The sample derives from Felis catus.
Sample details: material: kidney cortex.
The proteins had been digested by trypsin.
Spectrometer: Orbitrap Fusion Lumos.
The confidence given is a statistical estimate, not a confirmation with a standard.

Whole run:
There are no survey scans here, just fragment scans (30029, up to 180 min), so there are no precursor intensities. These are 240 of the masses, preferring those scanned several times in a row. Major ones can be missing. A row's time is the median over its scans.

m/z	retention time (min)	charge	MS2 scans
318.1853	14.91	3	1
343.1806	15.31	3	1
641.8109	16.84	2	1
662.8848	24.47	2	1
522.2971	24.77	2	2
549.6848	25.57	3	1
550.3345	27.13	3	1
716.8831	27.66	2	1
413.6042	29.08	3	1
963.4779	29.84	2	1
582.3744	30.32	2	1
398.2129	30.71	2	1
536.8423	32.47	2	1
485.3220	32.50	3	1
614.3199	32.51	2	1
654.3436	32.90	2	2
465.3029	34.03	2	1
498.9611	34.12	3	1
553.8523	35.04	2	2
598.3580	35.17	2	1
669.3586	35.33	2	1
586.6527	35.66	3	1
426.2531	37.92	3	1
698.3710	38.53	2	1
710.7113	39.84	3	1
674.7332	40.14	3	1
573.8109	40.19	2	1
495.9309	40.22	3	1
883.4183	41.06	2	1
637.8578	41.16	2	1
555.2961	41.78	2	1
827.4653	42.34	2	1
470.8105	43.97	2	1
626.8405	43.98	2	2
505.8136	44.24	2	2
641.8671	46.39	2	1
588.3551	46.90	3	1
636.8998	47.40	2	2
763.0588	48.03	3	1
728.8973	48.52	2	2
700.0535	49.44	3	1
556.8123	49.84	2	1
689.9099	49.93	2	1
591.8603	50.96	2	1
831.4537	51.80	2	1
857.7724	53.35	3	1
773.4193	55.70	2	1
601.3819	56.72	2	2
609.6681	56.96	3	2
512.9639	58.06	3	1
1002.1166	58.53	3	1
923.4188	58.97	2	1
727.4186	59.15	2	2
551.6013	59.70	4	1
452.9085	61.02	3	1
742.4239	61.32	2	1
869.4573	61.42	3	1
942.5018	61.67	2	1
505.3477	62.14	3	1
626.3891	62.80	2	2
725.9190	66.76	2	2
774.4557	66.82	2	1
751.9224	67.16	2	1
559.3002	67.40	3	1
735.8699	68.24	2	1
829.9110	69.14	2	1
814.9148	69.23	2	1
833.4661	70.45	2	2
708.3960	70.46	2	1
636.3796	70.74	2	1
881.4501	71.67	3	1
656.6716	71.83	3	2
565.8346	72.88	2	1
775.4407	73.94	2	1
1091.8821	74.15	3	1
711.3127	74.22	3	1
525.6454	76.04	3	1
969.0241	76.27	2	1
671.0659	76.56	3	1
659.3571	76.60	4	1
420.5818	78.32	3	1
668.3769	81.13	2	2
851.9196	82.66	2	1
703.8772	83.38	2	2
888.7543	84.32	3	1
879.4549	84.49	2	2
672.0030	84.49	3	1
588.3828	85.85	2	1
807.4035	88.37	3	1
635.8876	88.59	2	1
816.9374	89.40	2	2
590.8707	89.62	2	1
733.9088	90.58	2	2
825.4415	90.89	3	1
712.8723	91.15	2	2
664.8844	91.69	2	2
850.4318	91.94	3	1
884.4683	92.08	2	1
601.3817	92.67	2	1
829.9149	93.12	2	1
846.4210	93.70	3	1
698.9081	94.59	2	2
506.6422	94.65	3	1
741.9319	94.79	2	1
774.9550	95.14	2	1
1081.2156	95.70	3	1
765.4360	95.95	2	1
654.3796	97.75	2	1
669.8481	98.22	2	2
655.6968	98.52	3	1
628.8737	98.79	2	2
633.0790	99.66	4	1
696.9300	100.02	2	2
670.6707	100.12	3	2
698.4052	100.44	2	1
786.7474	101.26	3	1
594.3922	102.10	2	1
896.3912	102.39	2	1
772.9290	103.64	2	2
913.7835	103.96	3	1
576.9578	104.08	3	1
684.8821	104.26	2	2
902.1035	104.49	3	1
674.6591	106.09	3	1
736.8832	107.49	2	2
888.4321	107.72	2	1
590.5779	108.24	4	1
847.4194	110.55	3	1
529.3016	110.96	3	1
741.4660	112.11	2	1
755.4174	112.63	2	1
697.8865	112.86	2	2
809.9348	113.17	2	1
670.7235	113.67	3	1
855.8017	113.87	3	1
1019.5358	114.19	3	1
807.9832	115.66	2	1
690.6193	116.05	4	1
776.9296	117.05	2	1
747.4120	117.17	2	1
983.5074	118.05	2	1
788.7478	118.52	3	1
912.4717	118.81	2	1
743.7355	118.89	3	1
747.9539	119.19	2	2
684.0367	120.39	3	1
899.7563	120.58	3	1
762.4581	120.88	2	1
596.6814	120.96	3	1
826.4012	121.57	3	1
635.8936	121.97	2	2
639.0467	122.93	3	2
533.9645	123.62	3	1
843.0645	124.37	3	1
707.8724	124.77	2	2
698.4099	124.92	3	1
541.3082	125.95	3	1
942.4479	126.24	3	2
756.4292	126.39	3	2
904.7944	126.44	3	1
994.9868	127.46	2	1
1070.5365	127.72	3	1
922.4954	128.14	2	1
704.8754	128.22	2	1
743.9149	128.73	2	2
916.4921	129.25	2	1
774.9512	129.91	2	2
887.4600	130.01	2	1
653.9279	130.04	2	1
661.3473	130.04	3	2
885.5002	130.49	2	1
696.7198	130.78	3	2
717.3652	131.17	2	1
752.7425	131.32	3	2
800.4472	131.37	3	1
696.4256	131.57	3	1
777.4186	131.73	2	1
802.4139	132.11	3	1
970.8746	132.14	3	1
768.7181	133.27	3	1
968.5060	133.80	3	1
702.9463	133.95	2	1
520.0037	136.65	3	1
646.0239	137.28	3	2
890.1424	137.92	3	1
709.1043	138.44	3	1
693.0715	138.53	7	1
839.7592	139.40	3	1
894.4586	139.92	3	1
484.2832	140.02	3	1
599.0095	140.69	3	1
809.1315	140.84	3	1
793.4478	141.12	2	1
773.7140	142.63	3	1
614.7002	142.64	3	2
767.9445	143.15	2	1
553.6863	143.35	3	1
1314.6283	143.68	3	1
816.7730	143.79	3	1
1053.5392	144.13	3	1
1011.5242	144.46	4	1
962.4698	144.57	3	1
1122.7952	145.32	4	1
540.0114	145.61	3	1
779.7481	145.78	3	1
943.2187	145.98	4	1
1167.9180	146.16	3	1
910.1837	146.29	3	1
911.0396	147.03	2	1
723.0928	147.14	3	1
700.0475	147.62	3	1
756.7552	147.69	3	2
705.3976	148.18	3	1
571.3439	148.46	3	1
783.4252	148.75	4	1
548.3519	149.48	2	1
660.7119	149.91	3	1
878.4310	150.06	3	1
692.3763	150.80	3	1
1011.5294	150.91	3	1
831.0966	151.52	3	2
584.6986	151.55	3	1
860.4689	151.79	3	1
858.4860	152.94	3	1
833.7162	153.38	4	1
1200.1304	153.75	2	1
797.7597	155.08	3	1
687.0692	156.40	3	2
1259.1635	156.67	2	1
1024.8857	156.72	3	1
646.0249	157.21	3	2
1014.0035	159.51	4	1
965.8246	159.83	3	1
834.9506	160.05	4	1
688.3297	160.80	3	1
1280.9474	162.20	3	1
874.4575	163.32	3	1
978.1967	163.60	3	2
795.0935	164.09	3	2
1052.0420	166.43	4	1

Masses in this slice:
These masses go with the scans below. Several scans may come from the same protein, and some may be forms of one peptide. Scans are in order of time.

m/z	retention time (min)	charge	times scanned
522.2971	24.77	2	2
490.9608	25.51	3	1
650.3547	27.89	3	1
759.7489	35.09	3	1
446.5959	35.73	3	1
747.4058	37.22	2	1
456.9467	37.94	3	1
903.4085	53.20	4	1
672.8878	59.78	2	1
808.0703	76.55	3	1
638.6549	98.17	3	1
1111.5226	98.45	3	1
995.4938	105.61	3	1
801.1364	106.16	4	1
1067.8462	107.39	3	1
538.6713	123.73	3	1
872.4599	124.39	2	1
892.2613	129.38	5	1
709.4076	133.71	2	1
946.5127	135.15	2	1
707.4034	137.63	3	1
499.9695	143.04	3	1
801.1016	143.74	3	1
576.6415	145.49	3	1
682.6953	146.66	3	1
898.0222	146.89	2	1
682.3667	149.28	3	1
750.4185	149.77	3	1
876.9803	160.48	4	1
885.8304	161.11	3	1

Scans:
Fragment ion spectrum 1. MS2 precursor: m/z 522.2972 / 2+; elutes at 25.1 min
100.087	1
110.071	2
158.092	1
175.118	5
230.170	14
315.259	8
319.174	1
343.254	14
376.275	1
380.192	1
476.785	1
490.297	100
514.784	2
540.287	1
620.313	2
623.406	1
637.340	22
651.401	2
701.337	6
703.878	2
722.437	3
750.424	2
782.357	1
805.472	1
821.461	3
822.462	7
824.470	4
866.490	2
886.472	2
Suggested sequence: [TMT6plex]-LPPNAM[Oxidation]R, near certain
Explained peaks: p-64^2 490.297 | y_6-64 637.340 | whole tag 230.170 | b_1 343.254 | a_1 315.259 | y_6 701.337 | y_1 175.118 | b_5 722.437 | b_4 651.401 | a_4 623.406 | y_1-17 158.092 | y_5-64 540.287 | b_6-64 805.472

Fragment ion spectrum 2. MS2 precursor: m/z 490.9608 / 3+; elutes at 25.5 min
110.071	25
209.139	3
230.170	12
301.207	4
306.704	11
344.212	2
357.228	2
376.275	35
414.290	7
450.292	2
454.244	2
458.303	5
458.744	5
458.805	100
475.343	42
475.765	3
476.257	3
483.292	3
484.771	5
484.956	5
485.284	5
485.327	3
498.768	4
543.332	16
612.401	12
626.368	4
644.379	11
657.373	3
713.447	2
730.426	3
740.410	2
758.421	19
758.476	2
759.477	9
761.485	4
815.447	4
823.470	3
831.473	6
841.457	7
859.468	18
Suggested sequence: [TMT6plex]-ALETNTHVK[TMT6plex], near certain
Explained peaks: y_2 475.343 | y_1 376.275 | H immonium 110.071 | b_5 758.421 | b_6 859.468 | b_3 543.332 | whole tag 230.170 | y_3 612.401 | y_3^2 306.704 | b_4 644.379 | b_6-18 841.457 | b_2 414.290 | a_6 831.473 | p-18^3 484.956 | p-17^3 485.284 | b_4-18 626.368 | b_1 301.207 | b_7^2 498.768 | a_5 730.426 | b_5-18 740.410 | y_4^2 357.228 | y_4 713.447

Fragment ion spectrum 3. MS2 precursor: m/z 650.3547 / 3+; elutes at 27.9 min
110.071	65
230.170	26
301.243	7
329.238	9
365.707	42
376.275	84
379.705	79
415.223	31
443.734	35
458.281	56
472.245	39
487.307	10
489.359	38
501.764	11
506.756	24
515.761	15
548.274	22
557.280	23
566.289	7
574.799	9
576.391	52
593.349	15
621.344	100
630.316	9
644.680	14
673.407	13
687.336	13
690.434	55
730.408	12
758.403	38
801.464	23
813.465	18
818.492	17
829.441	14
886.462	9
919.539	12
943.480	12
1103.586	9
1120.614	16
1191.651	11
Suggested sequence: [TMT6plex]-VEYHAGGSTQNSIK[TMT6plex], near certain
Explained peaks: b_3 621.344 | y_1 376.275 | b_4^2 379.705 | H immonium 110.071 | b_2 458.281 | y_4 690.434 | y_3 576.391 | b_7^2 472.245 | b_4 758.403 | y_2 489.359 | b_6^2 443.734 | b_5^2 415.223 | whole tag 230.170 | b_8-18^2 506.756 | b_9-18^2 557.280 | y_5-17 801.464 | y_5 818.492 | y_9 1120.614 | a_3 593.349 | b_8^2 515.761 | b_5 829.441 | p-17^3 644.680 | y_4-17 673.407 | b_11^2 687.336 | a_4 730.408 | y_6 919.539 | b_7 943.480 | y_10 1191.651 | y_9-17 1103.586 | b_1 329.238 | b_10^2 630.316 | b_6 886.462 | b_9^2 566.289 | a_1 301.243

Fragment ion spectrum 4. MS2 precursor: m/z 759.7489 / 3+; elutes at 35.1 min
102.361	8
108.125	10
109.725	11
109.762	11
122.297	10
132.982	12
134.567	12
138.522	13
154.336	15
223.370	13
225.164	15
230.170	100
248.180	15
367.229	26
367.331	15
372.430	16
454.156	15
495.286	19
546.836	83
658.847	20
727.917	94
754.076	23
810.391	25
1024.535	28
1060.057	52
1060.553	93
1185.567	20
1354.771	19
Suggested sequence: [TMT6plex]-HQEGEIFDTEK[TMT6plex]EK[TMT6plex], very likely
Explained peaks: whole tag 230.170 | y_5^2 546.836 | b_1 367.229 | b_5 810.391 | p-17^3 754.076 | b_8 1185.567 | b_2 495.286 | y_7 1354.771

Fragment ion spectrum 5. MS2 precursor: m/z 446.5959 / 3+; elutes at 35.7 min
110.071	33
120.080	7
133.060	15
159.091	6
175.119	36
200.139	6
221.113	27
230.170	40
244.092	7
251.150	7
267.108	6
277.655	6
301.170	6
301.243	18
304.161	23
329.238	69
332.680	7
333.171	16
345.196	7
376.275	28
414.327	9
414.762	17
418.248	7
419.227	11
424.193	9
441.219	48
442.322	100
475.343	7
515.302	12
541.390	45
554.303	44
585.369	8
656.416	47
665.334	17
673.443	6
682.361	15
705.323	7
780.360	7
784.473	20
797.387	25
Suggested sequence: [TMT6plex]-VLVN[Deamidated]QLHER, near certain
Explained peaks: b_2 442.322 | b_1 329.238 | y_3 441.219 | b_4 656.416 | b_3 541.390 | y_4 554.303 | whole tag 230.170 | y_1 175.119 | H immonium 110.071 | y_3^2 221.113 | y_6 797.387 | y_2 304.161 | b_5 784.473 | a_1 301.243 | y_5-17 665.334 | y_5-17^2 333.171 | y_5 682.361 | y_3-17 424.193 | a_2 414.327 | int(LH) 251.150 | y_5-18^2 332.680 | y_6-17 780.360 | int(N[Deamidated]Q) 244.092 | y_4^2 277.655 | int(HE) 267.108

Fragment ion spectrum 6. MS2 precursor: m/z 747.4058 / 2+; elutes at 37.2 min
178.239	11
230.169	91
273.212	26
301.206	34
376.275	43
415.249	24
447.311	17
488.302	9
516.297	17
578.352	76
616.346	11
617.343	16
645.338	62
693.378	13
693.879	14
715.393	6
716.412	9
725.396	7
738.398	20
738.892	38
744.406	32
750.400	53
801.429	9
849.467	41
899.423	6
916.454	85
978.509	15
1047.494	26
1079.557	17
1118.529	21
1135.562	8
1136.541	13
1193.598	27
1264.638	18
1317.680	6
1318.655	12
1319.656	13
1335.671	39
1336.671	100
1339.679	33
Suggested sequence: [TMT6plex]-ANTEVGDMAK[TMT6plex], near certain
Explained peaks: whole tag 230.169 | b_7 916.454 | y_3 578.352 | b_4 645.338 | y_5 750.400 | y_1 376.275 | y_6 849.467 | p-17^2 738.892 | b_1 301.206 | b_5 744.406 | y_9 1193.598 | b_8 1047.494 | a_1 273.212 | b_2 415.249 | b_9 1118.529 | p-18^2 738.398 | y_8 1079.557 | y_2 447.311 | b_3 516.297 | a_4 617.343 | y_7 978.509 | y_4 693.378 | b_6 801.429 | a_5 716.412 | a_3 488.302 | b_7-17 899.423

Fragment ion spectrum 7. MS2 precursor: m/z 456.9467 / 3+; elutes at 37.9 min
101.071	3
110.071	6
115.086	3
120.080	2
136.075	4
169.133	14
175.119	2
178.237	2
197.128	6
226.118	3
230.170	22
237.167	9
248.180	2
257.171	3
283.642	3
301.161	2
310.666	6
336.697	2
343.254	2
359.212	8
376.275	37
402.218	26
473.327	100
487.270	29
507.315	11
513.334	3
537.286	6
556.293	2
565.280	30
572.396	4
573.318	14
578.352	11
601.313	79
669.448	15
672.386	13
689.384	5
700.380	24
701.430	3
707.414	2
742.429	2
Suggested sequence: [TMT6plex]-EQNVPVPK[TMT6plex], near certain
Explained peaks: y_2 473.327 | b_3 601.313 | y_1 376.275 | b_2 487.270 | b_4 700.380 | whole tag 230.170 | y_4 669.448 | a_3 573.318 | int(VP-28) 169.133 | a_4 672.386 | y_2^2 237.167 | b_1 359.212 | int(VP) 197.128 | y_3 572.396 | Q immonium 101.071

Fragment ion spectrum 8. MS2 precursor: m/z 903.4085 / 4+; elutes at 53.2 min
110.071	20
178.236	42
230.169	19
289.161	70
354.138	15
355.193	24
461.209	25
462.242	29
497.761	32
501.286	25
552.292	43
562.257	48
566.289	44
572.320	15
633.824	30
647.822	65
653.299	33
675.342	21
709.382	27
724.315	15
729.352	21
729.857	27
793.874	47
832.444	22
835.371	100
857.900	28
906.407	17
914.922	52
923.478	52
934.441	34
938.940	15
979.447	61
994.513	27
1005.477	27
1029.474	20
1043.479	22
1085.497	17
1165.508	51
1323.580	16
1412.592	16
Suggested sequence: [TMT6plex]-AAEAHVDAHYYEQNEQTTGTC[Carbamidomethyl]AVC[Carbamidomethyl]ITGDNR, near certain
Explained peaks: y_7 835.371 | y_2 289.161 | b_10^2 647.822 | b_15^2 979.447 | b_7 923.478 | b_14^2 914.922 | y_10 1165.508 | y_5 562.257 | b_12^2 793.874 | b_9^2 566.289 | y_8 934.441 | b_15^3 653.299 | b_8^2 497.761 | b_7^2 462.242 | b_13^2 857.900 | b_5 709.382 | y_9 1005.477 | b_11^2+i 729.857 | b_8 994.513 | y_4 461.209 | b_3 501.286 | b_5^2 355.193 | b_16^2 1043.479 | b_11^2 729.352 | y_6 675.342 | H immonium 110.071 | whole tag 230.169 | b_14-17^2 906.407 | y_12 1323.580 | b_4 572.320

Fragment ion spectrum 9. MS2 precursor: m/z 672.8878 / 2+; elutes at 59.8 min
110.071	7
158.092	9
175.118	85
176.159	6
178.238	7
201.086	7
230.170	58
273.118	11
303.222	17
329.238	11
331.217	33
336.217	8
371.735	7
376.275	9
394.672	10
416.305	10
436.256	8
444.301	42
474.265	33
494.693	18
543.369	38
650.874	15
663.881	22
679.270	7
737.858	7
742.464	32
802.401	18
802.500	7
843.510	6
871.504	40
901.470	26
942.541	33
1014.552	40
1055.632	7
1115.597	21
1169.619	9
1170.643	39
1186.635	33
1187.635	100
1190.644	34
Suggested sequence: [TMT6plex]-TLVQAEALDR, near certain
Explained peaks: y_1 175.118 | whole tag 230.170 | b_2 444.301 | y_9 1014.552 | b_6 871.504 | b_9 1170.643 | b_3 543.369 | b_1 331.217 | b_7 942.541 | y_4 474.265 | b_5 742.464 | y_8 901.470 | p-18^2 663.881 | y_7 802.401 | a_1 303.222 | y_2-17 273.118 | a_2 416.305 | y_1-17 158.092 | int(AE) 201.086 | b_8 1055.632 | a_6 843.510

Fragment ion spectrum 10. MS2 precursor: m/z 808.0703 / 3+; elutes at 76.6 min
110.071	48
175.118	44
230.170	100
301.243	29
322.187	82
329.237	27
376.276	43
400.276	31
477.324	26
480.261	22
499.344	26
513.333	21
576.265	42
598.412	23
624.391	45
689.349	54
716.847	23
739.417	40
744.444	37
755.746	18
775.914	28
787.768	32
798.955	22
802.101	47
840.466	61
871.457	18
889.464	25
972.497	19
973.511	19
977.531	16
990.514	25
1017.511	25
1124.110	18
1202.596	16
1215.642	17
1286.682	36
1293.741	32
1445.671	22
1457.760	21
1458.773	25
Suggested sequence: [TMT6plex]-GC[Carbamidomethyl]EIISTPDQDHTDFTK[TMT6plex], near certain
Explained peaks: whole tag 230.170 | y_5 840.466 | b_4 689.349 | H immonium 110.071 | y_3 624.391 | y_1 376.276 | b_3 576.265 | y_4 739.417 | y_2 477.324 | b_7 990.514 | b_6 889.464 | y_10^2 716.847 | y_6-18^2 480.261 | b_11 1445.671 | b_7-18 972.497 | b_6-18 871.457 | y_6 977.531 | b_9 1202.596

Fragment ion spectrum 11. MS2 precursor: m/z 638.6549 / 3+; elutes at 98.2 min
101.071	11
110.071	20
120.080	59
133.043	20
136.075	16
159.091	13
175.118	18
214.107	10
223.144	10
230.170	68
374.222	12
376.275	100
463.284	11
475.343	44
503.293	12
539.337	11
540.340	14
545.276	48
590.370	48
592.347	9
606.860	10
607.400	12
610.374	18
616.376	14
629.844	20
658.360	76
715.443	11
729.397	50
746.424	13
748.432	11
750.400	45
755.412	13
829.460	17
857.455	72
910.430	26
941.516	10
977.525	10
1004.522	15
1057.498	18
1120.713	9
Suggested sequence: [TMT6plex]-EGEIAQFC[Carbamidomethyl]C[Carbamidomethyl]DVK[TMT6plex], near certain
Explained peaks: y_1 376.275 | b_4 658.360 | b_6 857.455 | whole tag 230.170 | F immonium 120.080 | b_5 729.397 | y_3 590.370 | b_3 545.276 | y_4 750.400 | y_2 475.343 | y_5 910.430 | C(cam) immonium 133.043 | y_6 1057.498 | a_6 829.460 | b_7 1004.522 | Q immonium 101.071

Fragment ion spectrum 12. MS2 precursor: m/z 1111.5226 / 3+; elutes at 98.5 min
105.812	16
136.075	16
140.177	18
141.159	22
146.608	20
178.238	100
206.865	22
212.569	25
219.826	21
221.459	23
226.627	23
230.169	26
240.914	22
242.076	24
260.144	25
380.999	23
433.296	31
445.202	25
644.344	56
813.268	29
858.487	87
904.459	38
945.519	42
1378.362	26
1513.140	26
Suggested sequence: [TMT6plex]-LGEDPYYTEN[Deamidated]GGGQGYSSGPGASPEAQGK[TMT6plex], toss-up
Explained peaks: y_6 858.487 | b_4 644.344 | y_7 945.519 | b_6 904.459 | y_2 433.296 | whole tag 230.169 | Y immonium 136.075

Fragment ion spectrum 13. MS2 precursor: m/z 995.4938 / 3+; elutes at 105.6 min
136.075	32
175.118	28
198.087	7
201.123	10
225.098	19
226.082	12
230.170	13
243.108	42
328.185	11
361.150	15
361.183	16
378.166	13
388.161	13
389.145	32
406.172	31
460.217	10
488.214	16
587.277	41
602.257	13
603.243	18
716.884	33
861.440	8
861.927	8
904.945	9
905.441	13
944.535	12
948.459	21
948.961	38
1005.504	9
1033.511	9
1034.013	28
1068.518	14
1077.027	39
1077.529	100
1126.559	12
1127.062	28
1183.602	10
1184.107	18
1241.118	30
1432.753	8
Suggested sequence: QNYVDLVSGLSSSSDSSSQVK[TMT6plex]PEADR, near certain
Explained peaks: b_2 243.108 | y_5 587.277 | y_19^2 1077.027 | y_16^2+i 948.961 | y_11^2 716.884 | Y immonium 136.075 | b_3-17 389.145 | b_3 406.172 | y_1 175.118 | y_20^2+i 1127.062 | y_16^2 948.459 | b_2-18 225.098 | b_5-17 603.243 | b_4-17 488.214 | y_3 361.183 | y_19-17^2 1068.518 | whole tag 230.170 | y_15^2+i 905.441 | b_5-18 602.257 | b_3-18 388.161 | int(YVD) 378.166 | b_2-17 226.082 | y_6 944.535 | y_20^2 1126.559 | int(VDL) 328.185 | int(LS) 201.123 | y_18^2 1033.511 | y_15^2 904.945 | y_11 1432.753

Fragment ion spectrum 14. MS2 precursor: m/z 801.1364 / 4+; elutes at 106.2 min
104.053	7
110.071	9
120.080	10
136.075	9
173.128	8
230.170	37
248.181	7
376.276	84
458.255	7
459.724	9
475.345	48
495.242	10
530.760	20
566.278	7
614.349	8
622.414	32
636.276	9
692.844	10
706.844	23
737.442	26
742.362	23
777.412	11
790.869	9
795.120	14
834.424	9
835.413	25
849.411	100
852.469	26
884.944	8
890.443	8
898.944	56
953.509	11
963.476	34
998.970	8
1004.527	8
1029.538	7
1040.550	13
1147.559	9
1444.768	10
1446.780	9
Suggested sequence: [TMT6plex]-GGNVGYGEPSHQADVVMSM[Oxidation]STDDFVK[TMT6plex], toss-up; or [TMT6plex]-GGNVGYGEPSHQADVVM[Oxidation]SMSTDDFVK[TMT6plex], toss-up
Explained peaks (top candidate): b_15^2 849.411 | y_1 376.276 | b_16^2 898.944 | y_2 475.345 | whole tag 230.170 | b_8 963.476 | y_3 622.414 | y_5 852.469 | y_4 737.442 | b_12^2 706.844 | b_13^2 742.362 | y_7 1040.550 | y_6 953.509 | b_6 777.412 | F immonium 120.080 | int(PSHQAD) 636.276 | b_10 1147.559 | H immonium 110.071 | Y immonium 136.075 | b_14-18^2 790.869 | b_5 614.349 | b_18-18^2 998.970 | b_3 458.255 | M immonium 104.053

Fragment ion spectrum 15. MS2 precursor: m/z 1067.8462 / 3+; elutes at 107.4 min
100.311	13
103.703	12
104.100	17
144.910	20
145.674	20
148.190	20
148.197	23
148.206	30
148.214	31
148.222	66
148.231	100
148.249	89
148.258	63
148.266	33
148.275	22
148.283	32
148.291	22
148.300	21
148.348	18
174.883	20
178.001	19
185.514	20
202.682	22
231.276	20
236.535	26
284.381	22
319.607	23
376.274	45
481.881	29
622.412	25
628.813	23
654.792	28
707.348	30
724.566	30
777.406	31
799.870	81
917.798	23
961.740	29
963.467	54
Suggested sequence: [TMT6plex]-GGNVGYGEPSHQADVVMSM[Oxidation]STDDFVK[TMT6plex], long shot; or [TMT6plex]-GGNVGYGEPSHQADVVM[Oxidation]SMSTDDFVK[TMT6plex], long shot
Explained peaks (top candidate): b_14^2 799.870 | b_8 963.467 | y_1 376.274 | b_6 777.406 | y_3 622.412

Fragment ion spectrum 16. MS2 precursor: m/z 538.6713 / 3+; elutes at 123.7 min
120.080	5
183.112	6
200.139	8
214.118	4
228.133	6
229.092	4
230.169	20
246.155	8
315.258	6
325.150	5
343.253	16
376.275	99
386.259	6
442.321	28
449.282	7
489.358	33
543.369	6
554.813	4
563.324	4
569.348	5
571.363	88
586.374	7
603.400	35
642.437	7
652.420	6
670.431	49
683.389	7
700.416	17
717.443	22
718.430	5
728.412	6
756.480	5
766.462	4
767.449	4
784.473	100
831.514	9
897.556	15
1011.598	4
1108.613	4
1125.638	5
Suggested sequence: [TMT6plex]-LVEVNLNNIK[TMT6plex], near certain
Explained peaks: b_5 784.473 | y_1 376.275 | b_3 571.363 | b_4 670.431 | y_3 603.400 | y_2 489.358 | b_2 442.321 | y_4 717.443 | whole tag 230.169 | y_4-17 700.416 | b_1 343.253 | b_6 897.556 | int(NL-28) 200.139 | y_3-17 586.374 | a_4 642.437 | b_4-18 652.420 | int(NL) 228.133 | a_3 543.369 | a_1 315.258 | a_5 756.480 | b_8 1125.638 | b_8-17 1108.613 | int(VN) 214.118 | int(NN) 229.092 | b_7 1011.598 | b_5-17 767.449 | b_5-18 766.462

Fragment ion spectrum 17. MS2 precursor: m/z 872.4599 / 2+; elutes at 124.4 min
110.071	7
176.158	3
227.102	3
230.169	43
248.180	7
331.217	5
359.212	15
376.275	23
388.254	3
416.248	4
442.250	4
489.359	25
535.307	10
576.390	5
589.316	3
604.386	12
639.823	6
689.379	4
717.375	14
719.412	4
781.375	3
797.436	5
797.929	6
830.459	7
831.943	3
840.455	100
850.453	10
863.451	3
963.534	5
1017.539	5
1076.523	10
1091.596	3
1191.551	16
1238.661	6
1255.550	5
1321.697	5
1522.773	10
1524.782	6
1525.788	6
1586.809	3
Suggested sequence: [TMT6plex]-EM[Oxidation]FQIMDDIK[TMT6plex], near certain
Explained peaks: p-64^2 840.455 | whole tag 230.169 | y_2 489.359 | y_1 376.275 | b_8-64 1191.551 | b_1 359.212 | b_4-64 717.375 | y_3 604.386 | b_7-64 1076.523 | y_5 850.453 | b_5-64 830.459 | y_8 1238.661 | y_6 963.534 | a_1 331.217 | y_9-64 1321.697 | b_8 1255.550 | y_4 719.412 | b_2-64 442.250 | y_7 1091.596 | b_4 781.375 | b_3-64 589.316 | p-18^2 863.451

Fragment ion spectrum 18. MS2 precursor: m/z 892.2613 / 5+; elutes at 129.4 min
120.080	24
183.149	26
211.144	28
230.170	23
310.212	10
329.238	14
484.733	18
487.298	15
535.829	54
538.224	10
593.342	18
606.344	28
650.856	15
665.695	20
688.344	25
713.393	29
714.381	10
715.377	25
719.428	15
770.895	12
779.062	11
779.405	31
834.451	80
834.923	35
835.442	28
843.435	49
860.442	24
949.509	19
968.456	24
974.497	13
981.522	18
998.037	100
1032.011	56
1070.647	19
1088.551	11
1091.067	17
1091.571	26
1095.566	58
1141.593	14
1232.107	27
Suggested sequence: [TMT6plex]-VYNLDFNPPHVHGIDDITGEPLVQQEDDK[TMT6plex]PEAVAAR, near certain
Explained peaks: y_16^2 998.037 | b_5 834.451 | b_7 1095.566 | b_16^2 1032.011 | y_8^2 535.829 | y_13^2 843.435 | y_13-17^2 834.923 | y_12^2 779.405 | y_7 713.393 | int(PL) 211.144 | b_3 606.344 | b_20^2 1232.107 | y_18^2+i 1091.571 | int(PL-28) 183.149 | y_11^2 715.377 | b_16^3 688.344 | b_13^2 860.442 | F immonium 120.080 | whole tag 230.170 | y_16^3 665.695 | y_8 1070.647 | y_15^2 949.509 | b_6 981.522 | y_9^2 593.342 | y_18^2 1091.067 | y_10^2 650.856 | b_4 719.428 | y_5 487.298 | b_1 329.238 | y_19^2 1141.593 | b_15^2 974.497 | y_12-17^2 770.895 | b_17^2 1088.551 | int(PLV) 310.212

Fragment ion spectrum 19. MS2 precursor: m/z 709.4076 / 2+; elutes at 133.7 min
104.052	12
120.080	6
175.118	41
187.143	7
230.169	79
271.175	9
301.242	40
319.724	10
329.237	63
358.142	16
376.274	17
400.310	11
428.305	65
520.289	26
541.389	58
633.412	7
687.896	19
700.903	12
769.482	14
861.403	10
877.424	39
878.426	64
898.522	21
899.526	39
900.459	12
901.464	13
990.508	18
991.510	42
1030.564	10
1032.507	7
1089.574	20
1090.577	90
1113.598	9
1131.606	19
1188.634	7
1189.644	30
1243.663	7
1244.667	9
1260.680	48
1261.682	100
Suggested sequence: [TMT6plex]-VVLPMEMTIR, near certain
Explained peaks: whole tag 230.169 | b_2 428.305 | b_1 329.237 | b_3 541.389 | y_1 175.118 | a_1 301.242 | y_7 877.424 | y_4 520.289 | b_6 898.522 | y_9 1089.574 | y_8 990.508 | int(PME) 358.142 | b_5 769.482 | M immonium 104.052 | a_2 400.310 | y_2-17 271.175

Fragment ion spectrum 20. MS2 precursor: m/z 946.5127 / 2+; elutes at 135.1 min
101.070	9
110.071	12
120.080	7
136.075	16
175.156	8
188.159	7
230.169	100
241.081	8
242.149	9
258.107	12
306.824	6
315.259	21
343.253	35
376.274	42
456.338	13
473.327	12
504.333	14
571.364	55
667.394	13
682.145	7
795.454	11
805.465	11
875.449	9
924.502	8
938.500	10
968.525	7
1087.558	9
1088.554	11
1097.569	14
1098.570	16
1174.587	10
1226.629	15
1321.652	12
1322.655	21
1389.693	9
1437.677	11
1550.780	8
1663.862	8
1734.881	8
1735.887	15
Suggested sequence: [TMT6plex]-LLDFSYEQYQK[TMT6plex], near certain
Explained peaks: whole tag 230.169 | b_3 571.364 | y_1 376.274 | b_1 343.253 | a_1 315.259 | b_7+i 1098.570 | Y immonium 136.075 | y_2 504.333 | b_7 1097.569 | y_3 667.394 | b_2 456.338 | y_8 1321.652 | int(EQ) 258.107 | y_6+i 1088.554 | b_5 805.465 | y_4 795.454 | y_7 1174.587 | y_6 1087.558 | Q immonium 101.070 | y_5 924.502 | b_6 968.525 | F immonium 120.080

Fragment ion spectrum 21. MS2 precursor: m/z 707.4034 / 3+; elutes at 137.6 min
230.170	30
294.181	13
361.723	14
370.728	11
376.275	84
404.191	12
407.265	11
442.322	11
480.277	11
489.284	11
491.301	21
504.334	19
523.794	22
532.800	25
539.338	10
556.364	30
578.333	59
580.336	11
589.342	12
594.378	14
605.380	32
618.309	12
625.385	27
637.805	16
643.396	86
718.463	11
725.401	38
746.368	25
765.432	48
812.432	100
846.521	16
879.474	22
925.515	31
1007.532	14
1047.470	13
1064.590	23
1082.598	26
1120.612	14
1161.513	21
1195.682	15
Suggested sequence: [TMT6plex]-VLNSPPGTSLISFSDK[TMT6plex], near certain
Explained peaks: y_5 812.432 | b_4 643.396 | y_1 376.275 | y_3 578.333 | y_4 725.401 | y_6 925.515 | b_3 556.364 | whole tag 230.170 | b_4-18 625.385 | b_9 1082.598 | b_9-18 1064.590 | y_2 491.301 | b_10 1195.682 | b_2 442.322 | b_3-17 539.338
Looks chimeric with: [TMT6plex]-IC[Carbamidomethyl]DQWDNLGALTQK[TMT6plex] (3+, m/z 707.38): y_2 504.334 | y_3 605.380 | b_3 618.309 | y_4 718.463 | b_4 746.368 | y_6 846.521 | b_6 1047.470 | b_7 1161.513

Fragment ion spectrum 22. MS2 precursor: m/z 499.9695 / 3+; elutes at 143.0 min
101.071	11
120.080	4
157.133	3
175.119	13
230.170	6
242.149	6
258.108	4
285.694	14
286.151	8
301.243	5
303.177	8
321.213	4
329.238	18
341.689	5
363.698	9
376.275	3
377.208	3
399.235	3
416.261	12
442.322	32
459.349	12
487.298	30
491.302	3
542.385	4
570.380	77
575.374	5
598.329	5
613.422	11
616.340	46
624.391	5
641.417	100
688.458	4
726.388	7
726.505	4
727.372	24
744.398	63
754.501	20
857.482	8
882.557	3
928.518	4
Suggested sequence: [TMT6plex]-VIQALQEALQR, near certain
Explained peaks: b_4 641.417 | b_3 570.380 | y_6 744.398 | y_5 616.340 | b_2 442.322 | y_4 487.298 | y_6-17 727.372 | b_5 754.501 | b_1 329.238 | y_1 175.119 | y_3 416.261 | Q immonium 101.071 | a_4 613.422 | y_6-18^2 363.698 | y_2-17 286.151 | y_2 303.177 | y_7 857.482 | y_6-18 726.388 | whole tag 230.170 | int(IQ) 242.149 | a_1 301.243 | b_4-17 624.391 | y_5-18 598.329 | y_8 928.518 | a_3 542.385 | int(QE) 258.108 | a_5 726.505 | y_3-17 399.235 | b_6 882.557

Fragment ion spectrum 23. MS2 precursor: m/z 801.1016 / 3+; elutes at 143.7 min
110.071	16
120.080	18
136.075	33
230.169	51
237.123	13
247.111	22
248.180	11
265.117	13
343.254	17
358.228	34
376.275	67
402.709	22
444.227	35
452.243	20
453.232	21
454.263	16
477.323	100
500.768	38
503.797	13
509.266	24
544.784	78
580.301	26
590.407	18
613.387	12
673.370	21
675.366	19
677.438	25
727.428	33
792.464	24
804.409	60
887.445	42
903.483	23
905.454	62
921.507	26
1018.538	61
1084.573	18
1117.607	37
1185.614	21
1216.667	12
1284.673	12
Suggested sequence: [TMT6plex]-QPGYETLVVTYEDSITK[TMT6plex], near certain
Explained peaks: y_2 477.323 | y_1 376.275 | b_6 905.454 | b_7 1018.538 | b_5 804.409 | whole tag 230.169 | b_6-18 887.445 | b_8 1117.607 | b_1 358.228 | Y immonium 136.075 | y_6 921.507 | y_4 677.438 | y_5 792.464 | y_8 1185.614 | b_4 675.366 | y_3 590.407 | y_7 1084.573 | int(TY) 265.117 | int(TY-28) 237.123 | b_9 1216.667

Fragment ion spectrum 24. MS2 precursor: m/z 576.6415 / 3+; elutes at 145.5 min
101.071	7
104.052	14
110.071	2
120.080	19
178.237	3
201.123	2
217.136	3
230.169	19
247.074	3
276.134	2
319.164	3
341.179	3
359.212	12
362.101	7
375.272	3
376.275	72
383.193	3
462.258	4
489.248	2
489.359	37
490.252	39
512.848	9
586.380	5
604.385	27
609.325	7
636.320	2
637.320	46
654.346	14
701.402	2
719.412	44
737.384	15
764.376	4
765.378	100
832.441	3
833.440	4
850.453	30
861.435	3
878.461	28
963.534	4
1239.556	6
Relative to scan 17, the neutral mass is about 16.00 Da lighter. The peaks in common include that scan's b_1, y_1, y_2, y_3, y_4, y_5 and y_6. Moved by the same mass: that scan's b_4 to 765.378, b_8 to 1239.556.
Suggested sequence: [TMT6plex]-EMFQIMDDIK[TMT6plex], near certain
Explained peaks: b_4 765.378 | y_1 376.275 | b_3 637.320 | y_4 719.412 | b_2 490.252 | y_2 489.359 | y_5 850.453 | b_5 878.461 | y_3 604.385 | whole tag 230.169 | F immonium 120.080 | a_4 737.384 | M immonium 104.052 | b_1 359.212 | a_3 609.325 | Q immonium 101.071 | int(MDD) 362.101 | b_8 1239.556 | y_3-18 586.380 | y_6 963.534 | a_2 462.258 | y_5-18 832.441 | int(MD) 247.074 | b_5-17 861.435 | y_4-18 701.402 | int(FQ) 276.134

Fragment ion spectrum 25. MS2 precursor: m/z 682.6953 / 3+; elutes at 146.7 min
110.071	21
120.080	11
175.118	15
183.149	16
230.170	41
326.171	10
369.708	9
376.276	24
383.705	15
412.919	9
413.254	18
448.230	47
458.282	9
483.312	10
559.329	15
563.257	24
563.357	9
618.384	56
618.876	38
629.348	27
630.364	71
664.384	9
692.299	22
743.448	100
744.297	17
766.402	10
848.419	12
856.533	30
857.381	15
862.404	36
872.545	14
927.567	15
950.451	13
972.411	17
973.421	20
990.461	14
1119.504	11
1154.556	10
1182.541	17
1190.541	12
Suggested sequence: [TMT6plex]-ESLALIAEQGLEN[Deamidated]SWR, near certain
Explained peaks: b_5 743.448 | b_4 630.364 | y_3 448.230 | whole tag 230.170 | y_7 862.404 | b_6 856.533 | y_4 563.257 | y_5 692.299 | b_7 927.567 | y_1 175.118 | b_3 559.329 | y_8 990.461 | y_10 1190.541 | y_9 1119.504

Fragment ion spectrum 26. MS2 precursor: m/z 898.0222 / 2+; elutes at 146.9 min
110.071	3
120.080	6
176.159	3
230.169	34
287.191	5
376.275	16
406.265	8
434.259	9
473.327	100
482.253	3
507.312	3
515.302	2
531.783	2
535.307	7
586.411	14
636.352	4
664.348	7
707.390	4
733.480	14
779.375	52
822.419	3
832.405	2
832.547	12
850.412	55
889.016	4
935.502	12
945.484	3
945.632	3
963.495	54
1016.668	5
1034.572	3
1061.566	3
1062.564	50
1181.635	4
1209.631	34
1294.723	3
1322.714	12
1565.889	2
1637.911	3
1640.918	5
Suggested sequence: [TMT6plex]-GFTEDAIVFLPK[TMT6plex], near certain
Explained peaks: y_2 473.327 | b_6 850.412 | b_7 963.495 | b_5 779.375 | b_8 1062.564 | b_9 1209.631 | whole tag 230.169 | y_1 376.275 | y_3 586.411 | y_4 733.480 | y_5 832.547 | b_10 1322.714 | a_7 935.502 | b_2 434.259 | a_2 406.265 | b_3 535.307 | b_4 664.348 | F immonium 120.080 | y_7 1016.668 | b_1 287.191 | a_9 1181.635 | p-18^2 889.016 | a_4 636.352 | a_3 507.312 | a_6 822.419 | a_8 1034.572 | y_6 945.632 | b_7-18 945.484 | a_10 1294.723 | b_6-18 832.405

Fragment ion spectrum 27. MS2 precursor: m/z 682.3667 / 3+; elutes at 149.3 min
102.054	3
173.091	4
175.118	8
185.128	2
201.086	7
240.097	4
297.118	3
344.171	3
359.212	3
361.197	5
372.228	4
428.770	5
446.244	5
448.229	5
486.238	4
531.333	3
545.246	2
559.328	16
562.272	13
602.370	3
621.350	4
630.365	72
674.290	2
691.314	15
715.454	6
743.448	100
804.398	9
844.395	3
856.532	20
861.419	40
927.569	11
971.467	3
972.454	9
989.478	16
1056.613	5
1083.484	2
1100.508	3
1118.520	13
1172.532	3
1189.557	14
Relative to scan 25, the neutral mass is about 0.99 Da lighter. Recurring here: scan 25's b_3, b_4, b_5, b_6, b_7, y_1 and y_3. Moved by the same mass: that scan's y_4 to 562.272, y_5 to 691.314, y_7 to 861.419, y_8 to 989.478, y_9 to 1118.520.
Suggested sequence: [TMT6plex]-ESLALIAEQGLENSWR, near certain
Explained peaks: b_5 743.448 | b_4 630.365 | y_7 861.419 | b_6 856.532 | y_8 989.478 | b_3 559.328 | y_5 691.314 | y_10 1189.557 | y_4 562.272 | y_9 1118.520 | b_7 927.569 | y_8-17 972.454 | y_6 804.398 | y_1 175.118 | int(AE) 201.086 | a_5 715.454 | b_8 1056.613 | b_2 446.244 | y_3 448.229 | y_2 361.197 | int(AE-28) 173.091 | y_8-18^2 486.238 | a_3 531.333 | b_1 359.212 | y_7-17 844.395 | E immonium 102.054 | a_4 602.370 | y_8-18 971.467 | y_2-17 344.171 | y_9-18 1100.508 | y_10-17 1172.532 | y_5-17 674.290 | y_4-17 545.246 | int(LA) 185.128

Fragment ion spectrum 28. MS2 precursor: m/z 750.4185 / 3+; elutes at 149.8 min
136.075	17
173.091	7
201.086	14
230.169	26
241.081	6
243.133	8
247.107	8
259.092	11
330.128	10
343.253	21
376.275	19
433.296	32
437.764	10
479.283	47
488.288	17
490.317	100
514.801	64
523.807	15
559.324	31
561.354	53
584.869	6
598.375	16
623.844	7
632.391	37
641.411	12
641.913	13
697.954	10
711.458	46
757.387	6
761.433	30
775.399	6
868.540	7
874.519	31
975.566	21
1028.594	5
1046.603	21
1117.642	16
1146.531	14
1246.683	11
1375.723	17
Suggested sequence: [TMT6plex]-LPGTIYTAAEEIEAAGGK[TMT6plex], near certain
Explained peaks: y_3 490.317 | y_4 561.354 | b_5 711.458 | y_5 632.391 | y_2 433.296 | b_6 874.519 | y_6 761.433 | whole tag 230.169 | b_1 343.253 | b_8 1046.603 | b_7 975.566 | y_1 376.275 | Y immonium 136.075 | b_11 1375.723 | b_4 598.375 | b_9 1117.642 | int(AE) 201.086 | b_10 1246.683 | int(EE) 259.092 | int(AEE) 330.128 | y_7^2 437.764 | int(EI) 243.133 | int(TA) 173.091 | int(EE-18) 241.081 | b_8-18 1028.594

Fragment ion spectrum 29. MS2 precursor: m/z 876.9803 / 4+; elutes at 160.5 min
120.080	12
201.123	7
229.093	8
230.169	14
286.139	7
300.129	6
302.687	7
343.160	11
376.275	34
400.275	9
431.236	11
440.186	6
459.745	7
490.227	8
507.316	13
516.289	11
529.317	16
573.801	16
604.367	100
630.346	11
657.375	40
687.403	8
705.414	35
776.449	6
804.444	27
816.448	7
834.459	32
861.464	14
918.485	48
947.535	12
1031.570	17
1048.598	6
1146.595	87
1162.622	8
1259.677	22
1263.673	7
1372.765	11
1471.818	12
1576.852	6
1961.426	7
Suggested sequence: [TMT6plex]-AVEQFGGIDILVNNASAISLTNTLETPMK[TMT6plex], near certain
Explained peaks: y_3 604.367 | b_9 1146.595 | b_7 918.485 | b_4 657.375 | y_4 705.414 | y_1 376.275 | y_5 834.459 | b_5 804.444 | b_10 1259.677 | b_8 1031.570 | b_3 529.317 | whole tag 230.169 | b_6 861.464 | y_2 507.316 | b_12 1471.818 | y_6 947.535 | F immonium 120.080 | int(GGID) 343.160 | y_7-17^2 516.289 | b_11 1372.765 | b_2 400.275 | int(NN) 229.093 | y_8 1162.622 | y_4-18 687.403 | int(IS) 201.123 | y_3^2 302.687 | y_5-18 816.448 | y_9 1263.673 | int(GID) 286.139 | a_5 776.449 | y_7 1048.598 | int(NNA) 300.129

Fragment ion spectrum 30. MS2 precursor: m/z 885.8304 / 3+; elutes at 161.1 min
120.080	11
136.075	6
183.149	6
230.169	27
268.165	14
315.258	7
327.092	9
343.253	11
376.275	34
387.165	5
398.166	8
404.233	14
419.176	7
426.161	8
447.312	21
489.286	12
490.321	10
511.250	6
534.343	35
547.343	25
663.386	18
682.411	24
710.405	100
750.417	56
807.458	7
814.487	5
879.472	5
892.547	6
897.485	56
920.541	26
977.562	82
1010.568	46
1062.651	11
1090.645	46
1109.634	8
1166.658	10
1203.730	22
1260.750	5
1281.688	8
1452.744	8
Suggested sequence: [TMT6plex]-IFGYPIGIIGNN[Deamidated]GVLFSESAK[TMT6plex], very likely
Explained peaks: b_4 710.405 | b_7 977.562 | y_6 897.485 | y_5 750.417 | b_8 1090.645 | y_7 1010.568 | y_3 534.343 | y_1 376.275 | whole tag 230.169 | b_6 920.541 | b_3 547.343 | a_4 682.411 | b_9 1203.730 | y_2 447.312 | y_4 663.386 | int(PIG) 268.165 | b_1 343.253 | F immonium 120.080 | a_8 1062.651 | y_9 1166.658 | b_2 490.321 | y_12 1452.744 | y_8 1109.634 | y_10 1281.688 | a_1 315.258 | b_5 807.458 | Y immonium 136.075 | a_6 892.547 | b_10 1260.750 | y_6-18 879.472

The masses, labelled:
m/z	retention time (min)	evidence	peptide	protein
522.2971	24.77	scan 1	[TMT6plex]-LPPNAM[Oxidation]R	ECI2
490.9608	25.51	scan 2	[TMT6plex]-ALETNTHVK[TMT6plex]	TMOD3
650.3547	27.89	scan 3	[TMT6plex]-VEYHAGGSTQNSIK[TMT6plex]	ADK
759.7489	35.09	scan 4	[TMT6plex]-HQEGEIFDTEK[TMT6plex]EK[TMT6plex]	60S ribosomal protein L6 (A0ABI7Y2M1)
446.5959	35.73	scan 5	[TMT6plex]-VLVN[Deamidated]QLHER	MCCC2
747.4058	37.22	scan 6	[TMT6plex]-ANTEVGDMAK[TMT6plex]	AK4
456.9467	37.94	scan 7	[TMT6plex]-EQNVPVPK[TMT6plex]	FAHD2A
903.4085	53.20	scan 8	[TMT6plex]-AAEAHVDAHYYEQNEQTTGTC[Carbamidomethyl]AVC[Carbamidomethyl]ITGDNR	ADK
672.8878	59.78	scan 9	[TMT6plex]-TLVQAEALDR	AK4
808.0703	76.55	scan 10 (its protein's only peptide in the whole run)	[TMT6plex]-GC[Carbamidomethyl]EIISTPDQDHTDFTK[TMT6plex]	TPK1 (rests on one peptide)
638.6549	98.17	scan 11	[TMT6plex]-EGEIAQFC[Carbamidomethyl]C[Carbamidomethyl]DVK[TMT6plex]	AIP
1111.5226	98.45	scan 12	[TMT6plex]-LGEDPYYTEN[Deamidated]GGGQGYSSGPGASPEAQGK[TMT6plex] (uncertain)	CD34, if the peptide is right
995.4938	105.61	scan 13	QNYVDLVSGLSSSSDSSSQVK[TMT6plex]PEADR	ECI2
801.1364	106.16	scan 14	[TMT6plex]-GGNVGYGEPSHQADVVMSM[Oxidation]STDDFVK[TMT6plex] (site uncertain)	HSDL2
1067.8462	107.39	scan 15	[TMT6plex]-GGNVGYGEPSHQADVVMSM[Oxidation]STDDFVK[TMT6plex] (only a guess)	HSDL2, if the peptide is right
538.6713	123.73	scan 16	[TMT6plex]-LVEVNLNNIK[TMT6plex]	TMOD3
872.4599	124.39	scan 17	[TMT6plex]-EM[Oxidation]FQIMDDIK[TMT6plex]	AGXT
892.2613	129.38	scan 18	[TMT6plex]-VYNLDFNPPHVHGIDDITGEPLVQQEDDK[TMT6plex]PEAVAAR	AK4
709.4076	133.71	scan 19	[TMT6plex]-VVLPMEMTIR	MT-CO2
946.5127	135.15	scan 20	[TMT6plex]-LLDFSYEQYQK[TMT6plex]	NCLN
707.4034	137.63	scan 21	[TMT6plex]-VLNSPPGTSLISFSDK[TMT6plex]	AGXT
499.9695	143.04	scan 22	[TMT6plex]-VIQALQEALQR	AGXT
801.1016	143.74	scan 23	[TMT6plex]-QPGYETLVVTYEDSITK[TMT6plex]	ECI2
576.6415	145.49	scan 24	[TMT6plex]-EMFQIMDDIK[TMT6plex]	AGXT
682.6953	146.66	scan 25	[TMT6plex]-ESLALIAEQGLEN[Deamidated]SWR	AGXT
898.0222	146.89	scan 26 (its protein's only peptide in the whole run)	[TMT6plex]-GFTEDAIVFLPK[TMT6plex]	PTGDS (rests on one peptide)
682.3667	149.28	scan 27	[TMT6plex]-ESLALIAEQGLENSWR	AGXT
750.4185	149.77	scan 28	[TMT6plex]-LPGTIYTAAEEIEAAGGK[TMT6plex]	HSDL2
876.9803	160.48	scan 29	[TMT6plex]-AVEQFGGIDILVNNASAISLTNTLETPMK[TMT6plex]	HSDL2
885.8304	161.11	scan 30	[TMT6plex]-IFGYPIGIIGNN[Deamidated]GVLFSESAK[TMT6plex]	MCCC2

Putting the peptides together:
- Scans 1, 13 and 23: 3 peptides of Enoyl-CoA delta isomerase 2 (ECI2, A0ABI8A2R4). These scans cover residues 174-199, 201-217 and 428-434 of its 482 residues.
- Scans 2 and 16: 2 peptides of Tropomodulin 3 (TMOD3, A0ABI7ZNA3). These scans cover residues 200-209 and 222-230 of its 352 residues.
- Scans 3 and 8: 2 peptides of Adenosine kinase (ADK, A0ABI8A0C3). These scans cover residues 104-117 and 149-178 of its 391 residues.
- Scans 5 and 30: 2 peptides of methylcrotonoyl-CoA carboxylase (MCCC2, A0ABI8ABF5). These scans cover residues 51-59 and 404-424 of its 605 residues.
- Scans 6, 9 and 18: 3 peptides of Adenylate kinase 4, mitochondrial (AK4, A0ABI7YM48). These scans cover residues 46-55, 93-102 and 135-170 of its 223 residues.
- Scans 14, 28 and 29: 3 peptides of Hydroxysteroid dehydrogenase-like protein 2 (HSDL2, A0ABI7WY11). These scans cover residues 50-67, 88-116 and 353-378 of its 418 residues. Scan 15 may belong here too.
- Scans 17, 21, 22, 24, 25 and 27: 4 peptides of Alanine--glyoxylate aminotransferase (AGXT, P41689). These scans cover residues 74-83, 232-247, 296-311 and 398-408 of its 414 residues.